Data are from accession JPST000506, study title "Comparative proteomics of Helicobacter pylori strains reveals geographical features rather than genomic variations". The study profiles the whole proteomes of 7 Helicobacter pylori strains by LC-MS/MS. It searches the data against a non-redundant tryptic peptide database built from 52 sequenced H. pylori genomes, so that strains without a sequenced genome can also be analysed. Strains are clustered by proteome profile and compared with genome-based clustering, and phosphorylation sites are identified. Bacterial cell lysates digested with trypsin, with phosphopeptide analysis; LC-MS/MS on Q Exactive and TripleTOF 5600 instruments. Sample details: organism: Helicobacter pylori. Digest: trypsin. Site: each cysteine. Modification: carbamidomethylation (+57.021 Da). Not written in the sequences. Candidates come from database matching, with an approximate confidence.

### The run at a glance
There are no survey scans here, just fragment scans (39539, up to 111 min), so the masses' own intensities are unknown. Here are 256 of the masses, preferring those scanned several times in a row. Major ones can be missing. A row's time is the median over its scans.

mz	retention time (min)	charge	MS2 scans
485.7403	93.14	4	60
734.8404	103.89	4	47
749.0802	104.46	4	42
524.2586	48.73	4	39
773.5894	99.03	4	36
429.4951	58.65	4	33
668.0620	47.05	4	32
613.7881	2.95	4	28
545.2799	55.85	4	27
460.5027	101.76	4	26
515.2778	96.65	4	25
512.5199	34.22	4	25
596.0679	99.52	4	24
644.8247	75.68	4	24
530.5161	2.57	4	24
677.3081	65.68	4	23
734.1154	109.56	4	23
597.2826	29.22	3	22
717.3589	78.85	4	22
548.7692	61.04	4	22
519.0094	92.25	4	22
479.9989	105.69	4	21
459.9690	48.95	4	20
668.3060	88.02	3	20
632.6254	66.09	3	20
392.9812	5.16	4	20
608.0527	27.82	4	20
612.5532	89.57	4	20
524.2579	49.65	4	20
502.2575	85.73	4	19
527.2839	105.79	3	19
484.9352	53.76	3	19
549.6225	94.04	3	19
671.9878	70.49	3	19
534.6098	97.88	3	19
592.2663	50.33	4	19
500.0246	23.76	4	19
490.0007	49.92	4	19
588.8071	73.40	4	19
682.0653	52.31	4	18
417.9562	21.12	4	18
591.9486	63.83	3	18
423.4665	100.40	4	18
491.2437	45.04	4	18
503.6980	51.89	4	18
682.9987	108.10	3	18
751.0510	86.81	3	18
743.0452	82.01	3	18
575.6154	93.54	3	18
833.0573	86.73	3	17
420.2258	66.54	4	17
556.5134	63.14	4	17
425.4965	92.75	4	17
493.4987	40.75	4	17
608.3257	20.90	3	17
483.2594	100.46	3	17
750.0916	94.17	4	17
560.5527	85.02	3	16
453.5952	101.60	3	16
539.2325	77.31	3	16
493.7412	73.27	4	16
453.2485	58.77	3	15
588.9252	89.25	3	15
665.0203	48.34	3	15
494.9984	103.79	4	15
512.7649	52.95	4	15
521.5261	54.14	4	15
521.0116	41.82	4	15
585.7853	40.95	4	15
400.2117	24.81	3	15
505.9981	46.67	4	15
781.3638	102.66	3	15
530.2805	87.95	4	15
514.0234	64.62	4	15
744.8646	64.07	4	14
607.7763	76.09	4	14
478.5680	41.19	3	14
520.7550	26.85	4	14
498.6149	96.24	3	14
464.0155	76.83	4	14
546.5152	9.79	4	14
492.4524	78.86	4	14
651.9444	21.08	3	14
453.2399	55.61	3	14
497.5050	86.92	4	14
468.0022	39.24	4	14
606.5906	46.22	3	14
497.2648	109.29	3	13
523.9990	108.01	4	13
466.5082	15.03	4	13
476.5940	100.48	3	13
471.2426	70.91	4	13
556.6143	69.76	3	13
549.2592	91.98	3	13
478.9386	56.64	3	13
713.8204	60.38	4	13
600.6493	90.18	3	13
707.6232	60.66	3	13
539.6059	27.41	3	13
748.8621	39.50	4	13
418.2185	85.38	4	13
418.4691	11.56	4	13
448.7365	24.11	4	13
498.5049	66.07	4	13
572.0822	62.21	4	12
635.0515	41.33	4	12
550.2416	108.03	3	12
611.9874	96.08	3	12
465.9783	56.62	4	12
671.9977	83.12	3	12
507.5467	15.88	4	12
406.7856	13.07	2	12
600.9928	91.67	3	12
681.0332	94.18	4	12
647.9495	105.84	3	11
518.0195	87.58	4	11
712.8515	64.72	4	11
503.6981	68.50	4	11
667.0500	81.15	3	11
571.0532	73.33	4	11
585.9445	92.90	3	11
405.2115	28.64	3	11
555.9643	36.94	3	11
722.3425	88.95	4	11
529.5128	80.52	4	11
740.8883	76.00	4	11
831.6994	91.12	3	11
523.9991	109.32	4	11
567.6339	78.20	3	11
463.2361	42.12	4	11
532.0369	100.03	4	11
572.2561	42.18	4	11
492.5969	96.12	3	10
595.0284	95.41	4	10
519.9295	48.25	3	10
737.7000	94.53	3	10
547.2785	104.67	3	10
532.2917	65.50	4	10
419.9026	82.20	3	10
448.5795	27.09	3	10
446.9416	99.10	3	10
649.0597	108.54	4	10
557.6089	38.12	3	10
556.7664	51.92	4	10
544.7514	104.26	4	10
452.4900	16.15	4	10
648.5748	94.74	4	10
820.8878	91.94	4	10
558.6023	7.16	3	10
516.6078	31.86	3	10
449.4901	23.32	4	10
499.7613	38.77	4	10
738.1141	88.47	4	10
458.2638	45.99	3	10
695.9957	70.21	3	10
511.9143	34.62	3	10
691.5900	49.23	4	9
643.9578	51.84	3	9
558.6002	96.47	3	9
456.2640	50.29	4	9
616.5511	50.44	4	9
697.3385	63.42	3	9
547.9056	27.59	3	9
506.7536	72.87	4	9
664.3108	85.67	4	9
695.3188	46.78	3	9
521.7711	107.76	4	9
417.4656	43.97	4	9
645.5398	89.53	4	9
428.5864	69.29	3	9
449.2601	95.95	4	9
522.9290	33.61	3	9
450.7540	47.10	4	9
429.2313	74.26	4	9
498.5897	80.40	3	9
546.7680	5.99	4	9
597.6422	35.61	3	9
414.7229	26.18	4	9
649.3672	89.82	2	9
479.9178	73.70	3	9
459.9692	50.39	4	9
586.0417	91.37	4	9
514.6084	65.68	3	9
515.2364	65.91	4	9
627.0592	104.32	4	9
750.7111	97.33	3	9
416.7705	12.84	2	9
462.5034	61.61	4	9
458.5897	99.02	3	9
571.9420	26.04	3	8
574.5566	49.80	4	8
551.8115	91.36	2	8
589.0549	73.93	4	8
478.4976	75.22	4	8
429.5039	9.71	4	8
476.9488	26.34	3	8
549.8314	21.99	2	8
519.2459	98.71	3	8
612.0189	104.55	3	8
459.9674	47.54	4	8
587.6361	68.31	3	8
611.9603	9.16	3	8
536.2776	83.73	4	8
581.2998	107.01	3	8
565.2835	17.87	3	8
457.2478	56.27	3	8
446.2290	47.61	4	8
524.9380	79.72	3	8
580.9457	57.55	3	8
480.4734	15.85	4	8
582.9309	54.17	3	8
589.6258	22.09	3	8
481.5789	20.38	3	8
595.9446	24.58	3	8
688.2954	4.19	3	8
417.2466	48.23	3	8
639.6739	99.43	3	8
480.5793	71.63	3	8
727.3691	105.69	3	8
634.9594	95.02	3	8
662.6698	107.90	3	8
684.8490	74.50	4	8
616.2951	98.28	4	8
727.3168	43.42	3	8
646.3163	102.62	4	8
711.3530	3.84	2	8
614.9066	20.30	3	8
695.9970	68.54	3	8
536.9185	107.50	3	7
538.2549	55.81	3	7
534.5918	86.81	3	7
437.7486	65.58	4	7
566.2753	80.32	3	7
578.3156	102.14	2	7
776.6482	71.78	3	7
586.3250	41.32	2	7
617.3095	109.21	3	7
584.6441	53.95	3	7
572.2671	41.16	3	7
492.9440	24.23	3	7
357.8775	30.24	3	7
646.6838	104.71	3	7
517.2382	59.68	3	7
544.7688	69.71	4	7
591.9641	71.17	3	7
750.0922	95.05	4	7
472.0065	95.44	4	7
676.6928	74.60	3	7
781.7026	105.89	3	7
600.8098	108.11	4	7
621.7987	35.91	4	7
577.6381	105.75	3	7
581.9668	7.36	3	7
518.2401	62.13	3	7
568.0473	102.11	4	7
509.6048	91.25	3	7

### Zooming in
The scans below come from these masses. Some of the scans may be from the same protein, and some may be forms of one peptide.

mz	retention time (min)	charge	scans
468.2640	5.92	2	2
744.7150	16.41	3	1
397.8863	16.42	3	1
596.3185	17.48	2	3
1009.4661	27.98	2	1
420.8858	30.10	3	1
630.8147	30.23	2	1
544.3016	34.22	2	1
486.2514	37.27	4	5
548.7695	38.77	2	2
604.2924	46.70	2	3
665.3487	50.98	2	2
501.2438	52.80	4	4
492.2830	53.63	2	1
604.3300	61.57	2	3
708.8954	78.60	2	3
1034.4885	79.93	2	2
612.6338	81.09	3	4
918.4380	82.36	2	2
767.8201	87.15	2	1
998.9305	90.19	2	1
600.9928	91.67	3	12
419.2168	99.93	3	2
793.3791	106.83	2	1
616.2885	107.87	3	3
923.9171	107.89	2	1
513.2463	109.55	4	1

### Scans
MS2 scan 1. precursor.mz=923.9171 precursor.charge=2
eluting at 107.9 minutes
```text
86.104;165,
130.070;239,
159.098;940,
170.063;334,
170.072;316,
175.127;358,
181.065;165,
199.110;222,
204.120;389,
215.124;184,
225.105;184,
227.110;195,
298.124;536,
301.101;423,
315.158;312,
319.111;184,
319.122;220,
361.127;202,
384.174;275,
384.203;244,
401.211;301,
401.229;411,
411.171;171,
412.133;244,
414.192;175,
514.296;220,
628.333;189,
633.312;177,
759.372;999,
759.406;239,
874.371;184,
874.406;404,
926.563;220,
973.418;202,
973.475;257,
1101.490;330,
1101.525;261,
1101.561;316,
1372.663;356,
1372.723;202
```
Ions assigned: 401.211 is y3 +PER, 514.296 is y4 +L, 628.333 is y5 +N, 759.372 is y6 +M, 874.406 is y7 +D, 1101.525 is y9 +QV, 1372.663 is y12 +GTI, 874.371 is b7, 384.174 is y3-NH3, 298.124 is b2-NH3
Top candidate: WQCGTIQVDMNLPER, probability 0.99
Source protein: Threonine--tRNA ligase (thrS, P56071)

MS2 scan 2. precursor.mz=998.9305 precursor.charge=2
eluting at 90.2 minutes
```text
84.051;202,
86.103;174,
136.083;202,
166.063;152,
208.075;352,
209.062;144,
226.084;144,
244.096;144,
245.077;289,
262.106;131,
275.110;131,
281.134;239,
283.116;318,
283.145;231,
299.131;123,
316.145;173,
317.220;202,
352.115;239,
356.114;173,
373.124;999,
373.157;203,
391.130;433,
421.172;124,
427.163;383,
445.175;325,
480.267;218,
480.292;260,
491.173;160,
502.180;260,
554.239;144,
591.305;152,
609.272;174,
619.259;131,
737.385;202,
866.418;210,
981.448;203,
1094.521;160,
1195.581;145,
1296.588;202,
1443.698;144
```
Ions assigned: 317.220 is y3 +GIK, 480.292 is y4 +Y, 737.385 is y6 +QE, 866.418 is y7 +E, 981.448 is y8 +D, 1094.521 is y9 +I, 1195.581 is y10 +T, 1296.588 is y11 +T, 1443.698 is y12 +F, 244.096 is b2 +EN, 391.130 is b3 +M[Oxidation], 591.305 is y5-H2O, 226.084 is b2-H2O, 373.124 is b3-H2O, 245.077 is int(DE), 421.172 is int(QEY), 502.180 is int(DEQE)
Top candidate: ENM[Oxidation]YFTTIDEQEYGIK, probability 0.99
Source protein: Threonine--tRNA ligase (thrS, P56071)

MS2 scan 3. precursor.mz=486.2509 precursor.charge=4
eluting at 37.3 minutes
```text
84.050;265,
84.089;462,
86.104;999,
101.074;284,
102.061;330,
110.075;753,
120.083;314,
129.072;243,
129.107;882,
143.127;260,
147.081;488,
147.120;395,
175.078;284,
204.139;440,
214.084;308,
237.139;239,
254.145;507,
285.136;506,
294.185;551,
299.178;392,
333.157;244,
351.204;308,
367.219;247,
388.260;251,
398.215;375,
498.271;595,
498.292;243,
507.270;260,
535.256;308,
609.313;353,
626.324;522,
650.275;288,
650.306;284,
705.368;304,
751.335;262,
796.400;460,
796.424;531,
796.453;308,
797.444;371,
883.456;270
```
Ions assigned: 294.185 is b5++, 797.444 is b7-H2O
Top candidate: KLVVM[Oxidation]EVCGGHTHSLMK, probability 0.30; else KLVVMEVCGGHTHSLM[Oxidation]K, probability 0.30
Source protein: Hydrogenase formation protein HypD (BIZ48_06565, A0A1Q9JCC8), if the peptide is right
Probable second peptide in the scan: SSGLQFGFK [z=2] - 351.204 is y3, 498.271 is y4, 626.324 is y5, 883.456 is y8

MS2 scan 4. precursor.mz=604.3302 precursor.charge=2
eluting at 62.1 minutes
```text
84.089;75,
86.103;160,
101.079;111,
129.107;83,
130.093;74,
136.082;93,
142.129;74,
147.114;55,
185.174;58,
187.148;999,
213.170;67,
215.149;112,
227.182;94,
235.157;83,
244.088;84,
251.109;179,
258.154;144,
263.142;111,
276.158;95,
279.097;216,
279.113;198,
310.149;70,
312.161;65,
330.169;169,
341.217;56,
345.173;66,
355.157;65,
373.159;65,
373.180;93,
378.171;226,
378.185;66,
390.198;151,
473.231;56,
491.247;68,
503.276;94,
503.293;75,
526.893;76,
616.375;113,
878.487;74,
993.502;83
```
Ions assigned: 147.114 is y1 +K, 276.158 is y2 +E, 390.198 is y3 +N, 503.276 is y4 +L, 616.375 is y5 +L, 878.487 is y7 +YV, 993.502 is y8 +D, 330.169 is b3 +TLD, 258.154 is y2-H2O, 373.180 is y3-NH3, 312.161 is b3-H2O, 187.148 is a2, 251.109 is int(DY-CO), 263.142 is int(YV), 279.097 is int(DY), 341.217 is int(LLN), 378.171 is int(DYV), 491.247 is int(LDYV)
Top candidate: TLDYVLLNEK, probability 0.99
Source protein: D-alanine--D-alanine ligase (ddl, A0AAX0RHK1)

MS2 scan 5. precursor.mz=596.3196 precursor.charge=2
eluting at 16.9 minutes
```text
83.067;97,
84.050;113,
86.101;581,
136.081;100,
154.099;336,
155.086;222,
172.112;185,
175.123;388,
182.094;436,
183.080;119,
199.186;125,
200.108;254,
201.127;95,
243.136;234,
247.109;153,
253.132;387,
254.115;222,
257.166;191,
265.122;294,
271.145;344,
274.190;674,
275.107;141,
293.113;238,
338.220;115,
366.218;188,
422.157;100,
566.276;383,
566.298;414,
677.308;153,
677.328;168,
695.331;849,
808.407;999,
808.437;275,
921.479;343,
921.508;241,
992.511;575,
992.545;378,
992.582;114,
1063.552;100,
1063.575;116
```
Ions assigned: 175.123 is y1 +R, 274.190 is y2 +V, 566.298 is y4 +YE, 695.331 is y5 +E, 808.407 is y6 +I, 921.508 is y7 +L, 992.545 is y8 +A, 1063.575 is y9 +A, 200.108 is b2 +QA, 271.145 is b3 +A, 257.166 is y2-NH3, 677.328 is y5-H2O, 182.094 is b2-H2O, 183.080 is b2-NH3, 253.132 is b3-H2O, 254.115 is b3-NH3, 366.218 is b4-H2O, 172.112 is a2, 243.136 is a3, 265.122 is int(EY-CO), 275.107 is int(EY-H2O), 293.113 is int(EY), 422.157 is int(EYE)
Top candidate: QAALIEYEVR, probability 0.99
Source protein: Peptidyl-prolyl cis-trans isomerase (HK440_06245, A0A439CBQ8)

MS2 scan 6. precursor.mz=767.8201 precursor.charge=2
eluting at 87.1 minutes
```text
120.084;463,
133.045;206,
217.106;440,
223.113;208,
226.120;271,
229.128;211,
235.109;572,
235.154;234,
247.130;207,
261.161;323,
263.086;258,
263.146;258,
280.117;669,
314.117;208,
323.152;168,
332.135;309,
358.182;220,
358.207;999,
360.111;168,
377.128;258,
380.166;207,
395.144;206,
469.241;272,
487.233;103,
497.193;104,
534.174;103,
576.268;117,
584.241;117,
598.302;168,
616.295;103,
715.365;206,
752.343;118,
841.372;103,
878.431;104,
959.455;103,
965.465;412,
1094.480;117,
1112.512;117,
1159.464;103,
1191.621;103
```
Ions assigned: 261.161 is y2 +NK, 358.207 is y3 +P, 616.295 is y5 +EE, 715.365 is y6 +V, 358.182 is y6++, 878.431 is y7 +Y, 965.465 is y8 +S, 1112.512 is y9 +F, 469.241 is y4-H2O, 598.302 is y5-H2O, 1094.480 is y9-H2O, 1159.464 is b9-H2O, 235.109 is a2, 395.144 is a3, 133.045 is immonium C(cam)
Top candidate: DFCFSYVEEPNK, probability 0.99
Source protein: D-alanine--D-alanine ligase (ddl, A0AAX0RHK1)

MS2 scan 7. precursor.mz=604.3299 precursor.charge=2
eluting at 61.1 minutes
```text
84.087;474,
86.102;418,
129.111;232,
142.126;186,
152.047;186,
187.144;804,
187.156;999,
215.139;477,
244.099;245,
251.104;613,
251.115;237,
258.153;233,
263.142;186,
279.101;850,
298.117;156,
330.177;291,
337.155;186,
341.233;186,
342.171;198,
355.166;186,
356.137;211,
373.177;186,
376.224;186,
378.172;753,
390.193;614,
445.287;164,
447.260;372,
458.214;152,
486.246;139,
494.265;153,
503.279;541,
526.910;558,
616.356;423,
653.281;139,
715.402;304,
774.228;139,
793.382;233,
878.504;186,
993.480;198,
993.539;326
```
The same precursor as scan 4. Shared peaks include that scan's b3, y3, y4 and y7.
Ions assigned: 390.193 is y3 +NEK, 503.279 is y4 +L, 616.356 is y5 +L, 878.504 is y7 +YV, 993.539 is y8 +D, 215.139 is b2 +TL, 330.177 is b3 +D, 258.153 is y2-H2O, 373.177 is y3-NH3, 486.246 is y4-NH3, 187.144 is a2, 376.224 is int(YVL), 378.172 is int(DYV)
Top candidate: TLDYVLLNEK, probability 0.99
Source protein: D-alanine--D-alanine ligase (ddl, A0AAX0RHK1)

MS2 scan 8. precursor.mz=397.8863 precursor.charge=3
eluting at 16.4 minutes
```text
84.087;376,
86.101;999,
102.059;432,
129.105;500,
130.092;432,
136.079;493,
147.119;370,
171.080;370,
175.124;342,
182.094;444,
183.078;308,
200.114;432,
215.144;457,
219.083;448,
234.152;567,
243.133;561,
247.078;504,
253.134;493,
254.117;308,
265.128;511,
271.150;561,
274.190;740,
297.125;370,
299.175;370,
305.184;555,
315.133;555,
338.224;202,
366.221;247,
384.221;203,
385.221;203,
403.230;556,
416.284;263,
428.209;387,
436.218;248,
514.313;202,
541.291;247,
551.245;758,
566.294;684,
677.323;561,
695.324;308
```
The same neutral mass as scan 5, in a different charge state. Recurring here: that scan's b3, y1, y2, y4 and y5.
Ions assigned: 175.124 is y1 +R, 274.190 is y2 +V, 403.230 is y3 +E, 566.294 is y4 +Y, 695.324 is y5 +E, 271.150 is b3 +QAA, 384.221 is b4 +L, 385.221 is y3-H2O, 677.323 is y5-H2O, 182.094 is b2-H2O, 183.078 is b2-NH3, 253.134 is b3-H2O, 254.117 is b3-NH3, 366.221 is b4-H2O
Top candidate: QAALIEYEVR, probability 0.99
Source protein: Peptidyl-prolyl cis-trans isomerase (HK440_06245, A0A439CBQ8)

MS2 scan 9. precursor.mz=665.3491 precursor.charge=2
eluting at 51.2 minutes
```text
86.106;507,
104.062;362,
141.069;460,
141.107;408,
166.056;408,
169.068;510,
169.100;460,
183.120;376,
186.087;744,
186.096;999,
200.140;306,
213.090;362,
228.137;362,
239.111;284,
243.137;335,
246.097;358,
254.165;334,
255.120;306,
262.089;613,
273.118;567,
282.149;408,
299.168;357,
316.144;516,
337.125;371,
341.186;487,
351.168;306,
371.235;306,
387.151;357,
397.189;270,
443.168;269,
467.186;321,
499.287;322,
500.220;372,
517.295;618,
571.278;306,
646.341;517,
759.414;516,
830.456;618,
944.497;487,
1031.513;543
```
Ions assigned: 517.295 is y4, 646.341 is y5 +E, 759.414 is y6 +L, 830.456 is y7 +A, 944.497 is y8 +N, 1031.513 is y9 +S, 186.087 is b2 +AN, 299.168 is b3 +L, 571.278 is b6 +SNA, 371.235 is y3-NH3, 499.287 is y4-H2O, 282.149 is b3-NH3, 273.118 is int(SNA), 387.151 is int(EEQ)
Top candidate: ANLSNALEEQLK, probability 0.99
Source protein: D-alanine--D-alanine ligase (ddl, A0AAX0RHK1)

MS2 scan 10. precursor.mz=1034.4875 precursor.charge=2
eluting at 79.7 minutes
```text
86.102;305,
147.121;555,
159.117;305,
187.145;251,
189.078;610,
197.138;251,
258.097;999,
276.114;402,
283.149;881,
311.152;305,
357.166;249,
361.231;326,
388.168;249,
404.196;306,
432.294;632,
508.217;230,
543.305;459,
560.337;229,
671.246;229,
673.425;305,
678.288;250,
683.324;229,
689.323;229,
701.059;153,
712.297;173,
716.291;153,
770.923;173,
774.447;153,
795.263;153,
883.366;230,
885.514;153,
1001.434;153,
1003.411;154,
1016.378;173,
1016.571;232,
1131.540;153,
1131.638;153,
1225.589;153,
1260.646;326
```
Ions assigned: 361.231 is y3 +TIK, 432.294 is y4 +A, 560.337 is y5 +Q, 673.425 is y6 +I, 774.447 is y7 +T, 1016.571 is y9 +NQ, 1131.638 is y10 +D, 1260.646 is y11 +E, 543.305 is y5-NH3, 885.514 is y8-NH3, 258.097 is b3-H2O, 357.166 is b4-H2O, 689.323 is b7-H2O
Top candidate: GMSVFGQTEDNQTIQATIK, probability 0.90
Source protein: Peptidyl-prolyl cis-trans isomerase (HK440_06245, A0A439CBQ8)

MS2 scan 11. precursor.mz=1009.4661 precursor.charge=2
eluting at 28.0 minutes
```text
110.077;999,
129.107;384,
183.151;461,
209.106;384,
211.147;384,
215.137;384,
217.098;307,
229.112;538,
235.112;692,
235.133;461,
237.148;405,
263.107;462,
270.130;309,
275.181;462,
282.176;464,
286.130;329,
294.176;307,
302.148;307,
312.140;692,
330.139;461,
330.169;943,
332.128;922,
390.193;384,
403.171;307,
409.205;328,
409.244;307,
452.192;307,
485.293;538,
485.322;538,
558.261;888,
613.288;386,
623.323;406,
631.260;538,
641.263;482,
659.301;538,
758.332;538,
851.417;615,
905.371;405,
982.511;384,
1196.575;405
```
Ions assigned: 275.181 is y3 +AGK, 485.322 is y5 +PL, 263.107 is b2 +DF, 659.301 is b6, 758.332 is b7 +V, 905.371 is b8 +M[Oxidation], 129.107 is y1-H2O, 332.128 is b3-H2O, 403.171 is b4-H2O, 641.263 is b6-H2O, 235.112 is a2
Top candidate: DFSATHVM[Oxidation]VDYNHPLAGK, probability 0.90
Source protein: Peptidyl-prolyl cis-trans isomerase (HK440_06245, A0A439CBQ8)

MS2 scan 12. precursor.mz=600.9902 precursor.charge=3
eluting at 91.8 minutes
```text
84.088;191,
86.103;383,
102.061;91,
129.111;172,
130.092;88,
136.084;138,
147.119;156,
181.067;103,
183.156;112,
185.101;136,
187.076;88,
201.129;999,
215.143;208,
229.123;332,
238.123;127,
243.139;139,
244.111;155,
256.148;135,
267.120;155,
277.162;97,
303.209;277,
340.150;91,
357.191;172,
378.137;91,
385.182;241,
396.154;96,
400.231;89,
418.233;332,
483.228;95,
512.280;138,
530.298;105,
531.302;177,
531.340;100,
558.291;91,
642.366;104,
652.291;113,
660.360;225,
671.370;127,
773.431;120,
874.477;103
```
Ions assigned: 558.291 is b6, 671.370 is b7 +L, 512.280 is b10-H2O++, 530.298 is a6
Top candidate: KGEGSVLEQIDQGSILK, probability 0.60
Source protein: Flagellar motor protein (motB, A0A3G5AMR5), if the peptide is right

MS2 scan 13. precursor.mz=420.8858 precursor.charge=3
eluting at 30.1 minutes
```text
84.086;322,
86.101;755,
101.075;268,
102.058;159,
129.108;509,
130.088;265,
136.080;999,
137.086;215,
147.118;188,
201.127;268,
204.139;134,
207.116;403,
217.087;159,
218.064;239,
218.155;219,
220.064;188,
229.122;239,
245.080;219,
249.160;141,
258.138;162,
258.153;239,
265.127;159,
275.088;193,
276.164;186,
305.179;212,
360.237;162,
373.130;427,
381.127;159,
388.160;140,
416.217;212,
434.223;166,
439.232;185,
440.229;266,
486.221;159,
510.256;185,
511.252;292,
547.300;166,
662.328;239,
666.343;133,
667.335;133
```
Ions assigned: 147.118 is y1 +K, 218.155 is y2 +A, 305.179 is y3 +S, 434.223 is y4 +E, 547.300 is y5 +L, 662.328 is y6 +D, 245.080 is b2 +DE, 373.130 is b3 +Q, 486.221 is b4 +I, 130.088 is y1-NH3, 201.127 is y2-NH3, 416.217 is y4-H2O, 217.087 is a2
Top candidate: DEQIIDLESAK, probability 0.99
Source protein: Threonine--tRNA ligase (thrS, P56071)

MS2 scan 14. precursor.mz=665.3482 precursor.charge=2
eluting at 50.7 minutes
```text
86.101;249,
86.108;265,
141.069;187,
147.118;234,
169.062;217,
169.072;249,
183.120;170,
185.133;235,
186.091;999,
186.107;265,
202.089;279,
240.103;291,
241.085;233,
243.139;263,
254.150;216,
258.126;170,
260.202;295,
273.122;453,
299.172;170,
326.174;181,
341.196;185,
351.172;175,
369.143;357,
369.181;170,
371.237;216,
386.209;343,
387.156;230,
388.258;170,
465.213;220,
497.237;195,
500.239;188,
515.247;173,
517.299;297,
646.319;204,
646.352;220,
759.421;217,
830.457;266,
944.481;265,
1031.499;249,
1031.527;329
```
The same precursor as scan 9. The peaks in common include that scan's b2, b3, y4, y5, y6, y7, y8 and y9.
Ions assigned: 147.118 is y1 +K, 260.202 is y2 +L, 388.258 is y3 +Q, 517.299 is y4 +E, 646.352 is y5 +E, 759.421 is y6 +L, 830.457 is y7 +A, 944.481 is y8 +N, 1031.527 is y9 +S, 186.091 is b2 +AN, 299.172 is b3 +L, 386.209 is b4 +S, 500.239 is b5 +N, 371.237 is y3-NH3, 169.062 is b2-NH3, 369.181 is b4-NH3, 185.133 is int(AL), 243.139 is int(LE), 273.122 is int(SNA), 369.143 is int(EEQ-H2O), 387.156 is int(EEQ)
Top candidate: ANLSNALEEQLK, probability 0.99
Source protein: D-alanine--D-alanine ligase (ddl, A0AAX0RHK1)

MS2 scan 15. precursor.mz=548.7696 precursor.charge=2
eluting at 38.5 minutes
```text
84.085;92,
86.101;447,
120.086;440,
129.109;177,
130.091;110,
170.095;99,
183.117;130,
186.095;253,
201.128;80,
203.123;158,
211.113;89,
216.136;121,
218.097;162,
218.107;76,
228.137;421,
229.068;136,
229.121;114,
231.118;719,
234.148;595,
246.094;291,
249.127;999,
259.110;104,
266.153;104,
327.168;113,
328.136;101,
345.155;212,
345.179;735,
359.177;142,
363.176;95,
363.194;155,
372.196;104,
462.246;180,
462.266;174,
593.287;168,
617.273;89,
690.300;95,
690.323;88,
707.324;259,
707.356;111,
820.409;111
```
Ions assigned: 234.148 is y2 +SK, 363.194 is y3 +E, 462.266 is y4 +V, 593.287 is y5 +M, 707.324 is y6 +N, 820.409 is y7 +L, 130.091 is y1-NH3, 216.136 is y2-H2O, 345.179 is y3-H2O, 690.323 is y6-NH3, 259.110 is b2-H2O, 372.196 is b3-H2O, 617.273 is b5-H2O, 249.127 is a2, 203.123 is int(MV-CO), 218.097 is int(NM-CO), 228.137 is int(LN), 229.121 is int(VE), 231.118 is int(MV), 246.094 is int(NM), 345.155 is int(NMV), 359.177 is int(LNM)
Top candidate: EFLNMVESK, probability 0.99
Source protein: Threonine--tRNA ligase (thrS, P56071)

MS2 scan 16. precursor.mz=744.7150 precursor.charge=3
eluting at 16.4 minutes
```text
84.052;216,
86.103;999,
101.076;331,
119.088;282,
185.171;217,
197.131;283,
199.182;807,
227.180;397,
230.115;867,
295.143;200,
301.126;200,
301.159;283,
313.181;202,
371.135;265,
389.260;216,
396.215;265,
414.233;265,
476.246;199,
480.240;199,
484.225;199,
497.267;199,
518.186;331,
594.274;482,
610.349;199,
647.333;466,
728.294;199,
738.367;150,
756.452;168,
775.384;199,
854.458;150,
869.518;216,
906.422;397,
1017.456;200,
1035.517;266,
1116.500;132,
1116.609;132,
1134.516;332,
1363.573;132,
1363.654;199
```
Ions assigned: 389.260 is y3 +NKK, 647.333 is y5 +EE, 775.384 is y6 +Q, 906.422 is y7 +M, 1035.517 is y8 +E, 1134.516 is y9 +V, 1363.654 is y11 +TQ, 227.180 is b2 +II, 756.452 is b7, 869.518 is b8 +L, 1017.456 is y8-H2O, 1116.500 is y9-H2O, 610.349 is b6-H2O, 199.182 is a2, 414.233 is int(TAQL)
Top candidate: IITQTAQLTQVEMQEENKK, probability 0.99
Source protein: Basal-body rod modification protein FlgD (B0X41_00110, A0AB36KEE3)

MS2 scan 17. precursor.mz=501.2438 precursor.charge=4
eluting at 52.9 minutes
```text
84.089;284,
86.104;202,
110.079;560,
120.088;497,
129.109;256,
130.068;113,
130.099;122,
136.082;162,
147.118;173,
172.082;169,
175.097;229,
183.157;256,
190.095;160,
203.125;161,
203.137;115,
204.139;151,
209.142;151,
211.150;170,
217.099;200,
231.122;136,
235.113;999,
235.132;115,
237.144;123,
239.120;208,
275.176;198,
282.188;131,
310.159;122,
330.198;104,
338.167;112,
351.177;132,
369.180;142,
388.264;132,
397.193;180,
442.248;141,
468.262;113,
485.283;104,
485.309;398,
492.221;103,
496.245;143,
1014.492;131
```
Ions assigned: 147.118 is y1 +K, 204.139 is y2 +G, 275.176 is y3 +A, 388.264 is y4 +L, 485.309 is y5 +P, 1014.492 is y9, 235.113 is a2, 282.188 is int(PLA), 310.159 is int(ATH), 397.193 is int(SATH), 492.221 is int(VDYN)
Top candidate: DFSATHVMVDYNHPLAGK, probability 0.90
Source protein: Peptidyl-prolyl cis-trans isomerase (HK440_06245, A0A439CBQ8)

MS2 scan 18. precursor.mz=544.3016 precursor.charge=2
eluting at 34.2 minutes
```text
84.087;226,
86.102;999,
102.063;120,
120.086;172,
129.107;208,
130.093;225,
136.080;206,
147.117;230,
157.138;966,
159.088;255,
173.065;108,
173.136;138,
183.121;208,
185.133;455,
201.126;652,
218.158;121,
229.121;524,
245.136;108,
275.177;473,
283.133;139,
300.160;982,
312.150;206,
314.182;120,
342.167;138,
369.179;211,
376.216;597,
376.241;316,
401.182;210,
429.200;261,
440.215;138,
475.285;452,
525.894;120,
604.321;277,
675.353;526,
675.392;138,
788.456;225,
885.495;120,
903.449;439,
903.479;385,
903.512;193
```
Ions assigned: 147.117 is y1 +K, 218.158 is y2 +A, 275.177 is y3 +G, 376.216 is y4 +T, 475.285 is y5 +V, 604.321 is y6 +E, 675.353 is y7 +A, 788.456 is y8 +L, 903.479 is y9 +D, 185.133 is b2 +AI, 300.160 is b3 +D, 201.126 is y2-NH3, 885.495 is y9-H2O, 157.138 is a2, 229.121 is int(ID), 429.200 is int(DLAE)
Top candidate: AIDLAEVTGAK, probability 0.99
Source protein: Basal-body rod modification protein FlgD (B0X41_00110, A0AB36KEE3)

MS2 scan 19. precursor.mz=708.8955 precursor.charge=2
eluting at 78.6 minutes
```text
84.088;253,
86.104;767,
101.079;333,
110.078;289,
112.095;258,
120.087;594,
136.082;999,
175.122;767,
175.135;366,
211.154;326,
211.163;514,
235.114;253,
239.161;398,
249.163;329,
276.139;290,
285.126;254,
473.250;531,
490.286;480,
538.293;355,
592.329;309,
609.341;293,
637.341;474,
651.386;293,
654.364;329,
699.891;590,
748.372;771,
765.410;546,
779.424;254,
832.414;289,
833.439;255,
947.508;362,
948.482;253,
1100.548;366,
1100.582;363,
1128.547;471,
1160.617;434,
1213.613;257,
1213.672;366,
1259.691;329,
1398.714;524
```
Ions assigned: 175.122 is y1 +R, 538.293 is y4 +SYL, 651.386 is y5 +I, 779.424 is y6 +Q, 1160.617 is y9 +YAF, 1259.691 is y10 +V, 490.286 is b4, 637.341 is b5 +F, 765.410 is b6 +Q, 1128.547 is b9 +ISY, 239.161 is b2-NH3, 473.250 is b4-NH3, 748.372 is b6-NH3, 947.508 is b8-H2O, 948.482 is b8-NH3, 1100.582 is a9, 699.891 is precursor-NH3++, 276.139 is int(FQ)
Top candidate: RVYAFQISYLR as its M+1 isotope, probability 0.99
Source protein: Outer membrane protein (B0X64_04445, A0A2A6UJ14)

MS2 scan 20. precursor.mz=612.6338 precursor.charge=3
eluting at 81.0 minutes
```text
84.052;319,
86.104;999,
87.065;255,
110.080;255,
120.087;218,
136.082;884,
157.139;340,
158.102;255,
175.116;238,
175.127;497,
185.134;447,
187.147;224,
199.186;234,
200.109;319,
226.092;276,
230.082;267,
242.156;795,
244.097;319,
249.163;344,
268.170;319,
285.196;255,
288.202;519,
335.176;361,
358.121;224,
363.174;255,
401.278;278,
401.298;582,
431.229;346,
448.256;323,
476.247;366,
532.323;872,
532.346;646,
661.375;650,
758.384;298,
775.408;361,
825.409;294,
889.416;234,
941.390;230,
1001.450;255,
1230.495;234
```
Ions assigned: 175.116 is y1 +R, 288.202 is y2 +I, 401.278 is y3 +L, 532.323 is y4 +M, 661.375 is y5 +E, 775.408 is y6 +N, 889.416 is y7 +N, 185.134 is b2 +LA, 242.156 is b3 +G, 476.247 is b5 +AY, 758.384 is y6-NH3, 1001.450 is y8-NH3, 1230.495 is y11-NH3, 157.139 is a2, 448.256 is a5
Top candidate: LAGAYLGGDENNEMLIR, probability 0.99
Source protein: Threonine--tRNA ligase (thrS, P56071)

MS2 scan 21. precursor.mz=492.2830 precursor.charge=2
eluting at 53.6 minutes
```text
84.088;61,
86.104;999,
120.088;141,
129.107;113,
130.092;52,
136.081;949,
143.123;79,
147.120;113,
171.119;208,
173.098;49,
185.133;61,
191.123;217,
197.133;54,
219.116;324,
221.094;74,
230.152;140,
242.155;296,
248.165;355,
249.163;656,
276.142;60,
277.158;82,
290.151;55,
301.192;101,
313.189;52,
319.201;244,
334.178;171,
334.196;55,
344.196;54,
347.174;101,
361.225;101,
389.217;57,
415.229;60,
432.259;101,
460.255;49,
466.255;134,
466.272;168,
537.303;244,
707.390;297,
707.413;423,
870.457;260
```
Ions assigned: 248.165 is y2 +TK, 319.201 is y3 +A, 466.272 is y4 +F, 537.303 is y5 +A, 707.413 is y7 +GI, 870.457 is y8 +Y, 277.158 is b2 +IY, 334.178 is b3 +G, 129.107 is y1-H2O, 230.152 is y2-H2O, 301.192 is y3-H2O, 249.163 is a2, 242.155 is int(GIA), 290.151 is int(AFA), 389.217 is int(GIAF)
Top candidate: IYGIAFATK, probability 0.99
Source protein: Threonine--tRNA ligase (thrS, P56071)

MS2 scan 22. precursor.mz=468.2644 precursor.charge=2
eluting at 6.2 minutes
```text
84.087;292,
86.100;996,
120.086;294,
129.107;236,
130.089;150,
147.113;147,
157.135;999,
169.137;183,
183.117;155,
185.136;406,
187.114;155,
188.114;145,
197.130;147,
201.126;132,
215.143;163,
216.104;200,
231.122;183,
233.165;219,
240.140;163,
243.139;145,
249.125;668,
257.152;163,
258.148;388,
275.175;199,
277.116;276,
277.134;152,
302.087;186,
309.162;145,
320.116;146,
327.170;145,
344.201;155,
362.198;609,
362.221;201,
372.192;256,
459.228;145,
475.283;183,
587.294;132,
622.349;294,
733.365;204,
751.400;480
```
Ions assigned: 147.113 is y1 +K, 275.175 is y2 +Q, 362.198 is y3 +S, 475.283 is y4 +L, 622.349 is y5 +F, 751.400 is y6 +E, 130.089 is y1-NH3, 258.148 is y2-NH3, 344.201 is y3-H2O, 733.365 is y6-H2O, 157.135 is a2
Top candidate: AIEFLSQK, probability 0.99
Source protein: Carbon-nitrogen hydrolase family protein (EC547_05010, A0AB37UZ00)

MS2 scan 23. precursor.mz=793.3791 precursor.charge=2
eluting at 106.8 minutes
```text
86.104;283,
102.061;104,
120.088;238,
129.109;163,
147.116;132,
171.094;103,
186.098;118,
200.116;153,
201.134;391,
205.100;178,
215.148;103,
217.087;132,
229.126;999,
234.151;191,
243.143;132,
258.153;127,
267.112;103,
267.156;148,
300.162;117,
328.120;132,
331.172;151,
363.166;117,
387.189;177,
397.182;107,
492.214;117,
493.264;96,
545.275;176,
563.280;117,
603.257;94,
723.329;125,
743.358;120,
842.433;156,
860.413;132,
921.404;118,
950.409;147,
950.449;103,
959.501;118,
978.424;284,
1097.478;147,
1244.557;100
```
Ions assigned: 147.116 is y1 +K, 234.151 is y2 +S, 950.449 is y9, 1097.478 is y10 +F, 1244.557 is y11 +F, 229.126 is b2 +VE, 921.404 is b8-H2O, 201.134 is a2
Top candidate: VEIFFSTDANDLSK, probability 0.90
Source protein: Flagellar motor protein (motB, A0A3G5AMR5)

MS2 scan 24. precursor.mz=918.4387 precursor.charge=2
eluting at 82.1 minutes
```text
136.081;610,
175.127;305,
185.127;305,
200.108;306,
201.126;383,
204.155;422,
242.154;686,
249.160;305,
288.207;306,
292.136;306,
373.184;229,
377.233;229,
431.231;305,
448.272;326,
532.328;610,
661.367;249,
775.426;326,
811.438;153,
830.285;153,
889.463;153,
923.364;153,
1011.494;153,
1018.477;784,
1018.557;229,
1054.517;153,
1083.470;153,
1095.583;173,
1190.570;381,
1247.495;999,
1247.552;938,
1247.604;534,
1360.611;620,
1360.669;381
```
Same neutral mass as scan 20, in a different charge state. Shared peaks include scan 20's b3, y2, y4, y5 and y6.
Ions assigned: 175.127 is y1 +R, 288.207 is y2 +I, 532.328 is y4 +ML, 661.367 is y5 +E, 775.426 is y6 +N, 889.463 is y7 +N, 1018.477 is y8 +E, 1190.570 is y10 +GD, 1247.552 is y11 +G, 1360.669 is y12 +L, 185.127 is b2 +LA, 242.154 is b3 +G, 200.108 is int(AGA), 292.136 is int(GAY)
Top candidate: LAGAYLGGDENNEMLIR, probability 0.99
Source protein: Threonine--tRNA ligase (thrS, P56071)

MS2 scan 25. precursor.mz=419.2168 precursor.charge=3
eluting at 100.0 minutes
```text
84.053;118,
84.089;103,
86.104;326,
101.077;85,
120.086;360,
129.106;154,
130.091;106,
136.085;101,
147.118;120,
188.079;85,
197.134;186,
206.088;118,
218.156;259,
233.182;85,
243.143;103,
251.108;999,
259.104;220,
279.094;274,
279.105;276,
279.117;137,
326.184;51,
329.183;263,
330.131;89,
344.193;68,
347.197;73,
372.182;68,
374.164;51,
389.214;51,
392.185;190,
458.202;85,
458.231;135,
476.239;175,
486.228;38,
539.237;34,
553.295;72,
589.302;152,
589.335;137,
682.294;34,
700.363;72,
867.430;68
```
Ions assigned: 147.118 is y1 +K, 218.156 is y2 +A, 347.197 is y3 +E, 476.239 is y4 +E, 589.335 is y5 +I, 279.094 is b2 +DY, 392.185 is b3 +L, 539.237 is b4 +F, 129.106 is y1-H2O, 130.091 is y1-NH3, 329.183 is y3-H2O, 458.231 is y4-H2O, 700.363 is y6-NH3, 374.164 is b3-H2O, 251.108 is a2, 330.131 is int(EEA), 372.182 is int(IEE)
Top candidate: DYLFQIEEAK, probability 0.99
Source protein: Threonine--tRNA ligase (thrS, P56071)

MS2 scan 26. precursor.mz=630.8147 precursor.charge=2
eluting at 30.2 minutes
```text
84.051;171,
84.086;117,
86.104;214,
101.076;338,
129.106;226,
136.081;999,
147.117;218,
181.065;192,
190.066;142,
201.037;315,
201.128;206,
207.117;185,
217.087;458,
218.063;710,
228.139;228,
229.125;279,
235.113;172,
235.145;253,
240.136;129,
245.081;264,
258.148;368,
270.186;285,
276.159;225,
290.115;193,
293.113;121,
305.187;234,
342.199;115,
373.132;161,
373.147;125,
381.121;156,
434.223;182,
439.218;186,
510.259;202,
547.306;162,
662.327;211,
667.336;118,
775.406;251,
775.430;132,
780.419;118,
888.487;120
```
The same neutral mass as scan 13, in a different charge state and at about the same time. Shared peaks include that scan's b2, b3, y1, y3, y4, y5 and y6.
Ions assigned: 147.117 is y1 +K, 305.187 is y3 +SA, 434.223 is y4 +E, 547.306 is y5 +L, 662.327 is y6 +D, 775.430 is y7 +I, 888.487 is y8 +I, 245.081 is b2 +DE, 373.132 is b3 +Q, 201.128 is y2-NH3, 217.087 is a2, 342.199 is int(IID)
Top candidate: DEQIIDLESAK, probability 0.99
Source protein: Threonine--tRNA ligase (thrS, P56071)

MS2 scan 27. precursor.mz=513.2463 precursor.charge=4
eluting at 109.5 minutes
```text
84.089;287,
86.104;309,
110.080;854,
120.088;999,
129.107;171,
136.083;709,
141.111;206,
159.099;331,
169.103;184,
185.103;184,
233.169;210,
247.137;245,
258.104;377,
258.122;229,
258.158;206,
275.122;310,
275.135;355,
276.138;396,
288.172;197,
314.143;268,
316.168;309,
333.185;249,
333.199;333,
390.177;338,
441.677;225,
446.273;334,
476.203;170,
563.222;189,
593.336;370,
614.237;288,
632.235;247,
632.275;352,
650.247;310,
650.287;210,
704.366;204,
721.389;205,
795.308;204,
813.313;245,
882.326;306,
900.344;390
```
Ions assigned: 333.185 is y2 +WK, 446.273 is y3 +L, 593.336 is y4 +F, 721.389 is y5 +Q, 275.122 is b2 +HH, 476.203 is b4 +SN, 563.222 is b5 +S, 650.247 is b6 +S, 813.313 is b7 +Y, 900.344 is b8 +S, 316.168 is y2-NH3, 704.366 is y5-NH3, 632.235 is b6-H2O, 795.308 is b7-H2O, 882.326 is b8-H2O, 441.677 is b8-H2O++, 390.177 is int(NFQ)
Top candidate: HHSNSSYSPANFQFLWK, probability 0.99
Source protein: Outer membrane protein (B0X64_04445, A0A2A6UJ14)

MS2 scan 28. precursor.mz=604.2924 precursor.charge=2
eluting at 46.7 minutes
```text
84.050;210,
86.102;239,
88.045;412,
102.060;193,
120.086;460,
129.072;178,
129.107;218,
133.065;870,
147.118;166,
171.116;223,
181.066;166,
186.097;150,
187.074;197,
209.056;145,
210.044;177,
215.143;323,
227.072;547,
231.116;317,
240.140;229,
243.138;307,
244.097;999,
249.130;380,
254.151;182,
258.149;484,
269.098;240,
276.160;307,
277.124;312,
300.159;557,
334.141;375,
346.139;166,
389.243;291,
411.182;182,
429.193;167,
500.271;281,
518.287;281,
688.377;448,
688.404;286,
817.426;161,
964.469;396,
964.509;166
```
Ions assigned: 147.118 is y1 +K, 276.160 is y2 +E, 389.243 is y3 +L, 518.287 is y4 +E, 688.377 is y6 +GI, 817.426 is y7 +E, 964.509 is y8 +F, 244.097 is b2 +DQ, 258.149 is y2-H2O, 500.271 is y4-H2O, 227.072 is b2-NH3, 300.159 is int(EGI), 334.141 is int(FEG)
Top candidate: DQFEGIELEK, probability 0.99
Source protein: Peptidyl-prolyl cis-trans isomerase (HK440_06245, A0A439CBQ8)

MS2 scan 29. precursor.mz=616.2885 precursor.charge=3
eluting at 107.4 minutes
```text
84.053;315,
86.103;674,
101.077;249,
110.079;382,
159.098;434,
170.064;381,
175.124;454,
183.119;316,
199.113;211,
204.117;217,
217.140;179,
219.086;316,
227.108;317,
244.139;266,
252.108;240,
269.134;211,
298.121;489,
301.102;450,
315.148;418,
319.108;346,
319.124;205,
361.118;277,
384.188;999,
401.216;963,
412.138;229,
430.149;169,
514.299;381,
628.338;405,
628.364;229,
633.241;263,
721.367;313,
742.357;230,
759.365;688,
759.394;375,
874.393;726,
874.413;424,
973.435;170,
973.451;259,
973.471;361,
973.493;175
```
Same neutral mass as scan 1, at another charge. The peaks in common include scan 1's y3, y4, y5 and y7.
Ions assigned: 175.124 is y1 +R, 401.216 is y3 +PE, 514.299 is y4 +L, 628.338 is y5 +N, 759.394 is y6 +M, 874.413 is y7 +D, 973.471 is y8 +V, 315.148 is b2 +WQ, 633.241 is b5 +CGT, 874.393 is b7 +IQ, 973.451 is b8 +V, 384.188 is y3-NH3, 742.357 is y6-NH3, 298.121 is b2-NH3, 227.108 is int(PE), 301.102 is int(CGT-H2O), 319.108 is int(CGT), 361.118 is int(DMN)
Top candidate: WQCGTIQVDMNLPER, probability 0.99
Source protein: Threonine--tRNA ligase (thrS, P56071)

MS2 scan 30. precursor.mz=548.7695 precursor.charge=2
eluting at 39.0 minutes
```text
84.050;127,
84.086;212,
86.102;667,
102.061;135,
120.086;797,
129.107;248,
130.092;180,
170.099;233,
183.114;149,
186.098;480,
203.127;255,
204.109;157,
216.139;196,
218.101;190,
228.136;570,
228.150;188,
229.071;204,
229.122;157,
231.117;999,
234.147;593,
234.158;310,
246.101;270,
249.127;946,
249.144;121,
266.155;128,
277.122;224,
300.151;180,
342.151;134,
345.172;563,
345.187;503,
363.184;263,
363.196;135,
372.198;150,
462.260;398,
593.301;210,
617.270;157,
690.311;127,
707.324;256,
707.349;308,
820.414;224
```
The same precursor as scan 15. The peaks in common include that scan's y2, y3, y4, y5 and y7.
Ions assigned: 234.147 is y2 +SK, 363.184 is y3 +E, 462.260 is y4 +V, 593.301 is y5 +M, 707.349 is y6 +N, 820.414 is y7 +L, 277.122 is b2 +EF, 130.092 is y1-NH3, 216.139 is y2-H2O, 345.172 is y3-H2O, 690.311 is y6-NH3, 372.198 is b3-H2O, 617.270 is b5-H2O, 249.127 is a2
Top candidate: EFLNMVESK, probability 0.99
Source protein: Threonine--tRNA ligase (thrS, P56071)

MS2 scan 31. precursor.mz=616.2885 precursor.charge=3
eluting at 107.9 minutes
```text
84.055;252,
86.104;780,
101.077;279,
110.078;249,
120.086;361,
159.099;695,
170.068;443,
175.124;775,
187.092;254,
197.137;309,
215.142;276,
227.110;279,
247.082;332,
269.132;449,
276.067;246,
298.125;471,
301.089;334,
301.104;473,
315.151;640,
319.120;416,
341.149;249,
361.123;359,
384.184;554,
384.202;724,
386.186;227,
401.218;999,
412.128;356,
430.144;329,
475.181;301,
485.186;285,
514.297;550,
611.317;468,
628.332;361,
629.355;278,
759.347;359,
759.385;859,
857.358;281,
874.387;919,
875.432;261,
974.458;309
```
Same precursor as scan 29. Recurring here: that scan's b2, b7, y1, y3, y4, y5 and y6.
Ions assigned: 175.124 is y1 +R, 401.218 is y3 +PE, 514.297 is y4 +L, 628.332 is y5 +N, 759.385 is y6 +M, 315.151 is b2 +WQ, 475.181 is b3 +C, 874.387 is b7, 384.184 is y3-NH3, 611.317 is y5-NH3, 298.125 is b2-NH3, 857.358 is b7-NH3, 159.099 is a1, 215.142 is int(TI), 361.123 is int(DMN)
Top candidate: WQCGTIQVDMNLPER, probability 0.99
Source protein: Threonine--tRNA ligase (thrS, P56071)

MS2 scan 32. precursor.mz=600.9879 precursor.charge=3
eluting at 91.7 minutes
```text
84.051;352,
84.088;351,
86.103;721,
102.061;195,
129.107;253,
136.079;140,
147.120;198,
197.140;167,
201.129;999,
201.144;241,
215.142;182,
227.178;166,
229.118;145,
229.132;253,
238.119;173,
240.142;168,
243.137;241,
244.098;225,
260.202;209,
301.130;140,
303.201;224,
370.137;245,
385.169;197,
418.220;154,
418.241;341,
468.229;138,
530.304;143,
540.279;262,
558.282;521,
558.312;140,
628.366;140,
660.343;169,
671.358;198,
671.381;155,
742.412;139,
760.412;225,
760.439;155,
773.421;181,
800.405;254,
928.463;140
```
Ions assigned: 760.412 is y7, 558.282 is b6, 800.405 is b8 +LE, 928.463 is b9 +Q
Top candidate: KGEGSVLEQIDQGSILK, probability 0.90
Source protein: Flagellar motor protein (motB, A0A3G5AMR5)

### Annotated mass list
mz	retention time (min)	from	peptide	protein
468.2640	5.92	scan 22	AIEFLSQK	Carbon-nitrogen hydrolase family protein (A0AB37UZ00)
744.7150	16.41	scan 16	IITQTAQLTQVEMQEENKK	Basal-body rod modification protein FlgD (A0AB36KEE3)
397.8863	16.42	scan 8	QAALIEYEVR	Peptidyl-prolyl cis-trans isomerase (A0A439CBQ8)
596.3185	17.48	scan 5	QAALIEYEVR	Peptidyl-prolyl cis-trans isomerase (A0A439CBQ8)
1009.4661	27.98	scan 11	DFSATHVM[Oxidation]VDYNHPLAGK	Peptidyl-prolyl cis-trans isomerase (A0A439CBQ8)
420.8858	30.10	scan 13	DEQIIDLESAK	thrS
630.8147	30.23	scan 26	DEQIIDLESAK	thrS
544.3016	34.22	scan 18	AIDLAEVTGAK	Basal-body rod modification protein FlgD (A0AB36KEE3)
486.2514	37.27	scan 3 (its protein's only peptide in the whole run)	KLVVM[Oxidation]EVCGGHTHSLMK (only a guess)	Hydrogenase formation protein HypD (A0A1Q9JCC8), if the peptide is right (rests on one peptide)
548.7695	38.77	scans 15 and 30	EFLNMVESK	thrS
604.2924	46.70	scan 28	DQFEGIELEK	Peptidyl-prolyl cis-trans isomerase (A0A439CBQ8)
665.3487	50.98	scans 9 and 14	ANLSNALEEQLK	ddl
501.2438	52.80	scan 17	DFSATHVMVDYNHPLAGK	Peptidyl-prolyl cis-trans isomerase (A0A439CBQ8)
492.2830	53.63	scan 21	IYGIAFATK	thrS
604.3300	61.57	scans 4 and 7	TLDYVLLNEK	ddl
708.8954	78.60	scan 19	RVYAFQISYLR as its M+1 isotope	Outer membrane protein (A0A2A6UJ14)
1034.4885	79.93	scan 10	GMSVFGQTEDNQTIQATIK	Peptidyl-prolyl cis-trans isomerase (A0A439CBQ8)
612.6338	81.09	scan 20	LAGAYLGGDENNEMLIR	thrS
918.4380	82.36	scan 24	LAGAYLGGDENNEMLIR	thrS
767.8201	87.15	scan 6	DFCFSYVEEPNK	ddl
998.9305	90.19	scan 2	ENM[Oxidation]YFTTIDEQEYGIK	thrS
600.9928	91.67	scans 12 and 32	KGEGSVLEQIDQGSILK	motB
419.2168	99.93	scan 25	DYLFQIEEAK	thrS
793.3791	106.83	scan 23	VEIFFSTDANDLSK	motB
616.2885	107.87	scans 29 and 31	WQCGTIQVDMNLPER	thrS
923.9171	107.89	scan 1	WQCGTIQVDMNLPER	thrS
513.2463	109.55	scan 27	HHSNSSYSPANFQFLWK	Outer membrane protein (A0A2A6UJ14)

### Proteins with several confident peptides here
- Scans 1, 2, 13, 15, 20, 21, 24, 25, 26, 29, 30 and 31: 7 peptides of Threonine--tRNA ligase (thrS, P56071). These scans cover residues 11-21, 176-201, 206-215, 291-306, 453-467 and 598-606 of its 612 residues.
- Scans 4, 6, 7, 9 and 14: 3 peptides of D-alanine--D-alanine ligase (ddl, A0AAX0RHK1). These scans cover residues 144-153, 226-237 and 258-269 of its 347 residues.
- Scans 5, 8, 10, 11, 17 and 28: 4 peptides of Peptidyl-prolyl cis-trans isomerase (HK440_06245, A0A439CBQ8). These scans cover residues 11-20 and 87-133 of its 185 residues.
- Scans 16 and 18: 2 peptides of Basal-body rod modification protein FlgD (B0X41_00110, A0AB36KEE3). These scans cover residues 2-12 and 55-73 of its 365 residues.
- Scans 19 and 27: 2 peptides of Outer membrane protein (B0X64_04445, A0A2A6UJ14). These scans cover residues 177-193 and 236-246 of its 248 residues.
- Scans 23 and 32: 2 peptides of Flagellar motor protein (motB, A0A3G5AMR5). These scans cover residues 103-119 and 228-241 of its 255 residues. Scan 12 may belong here too.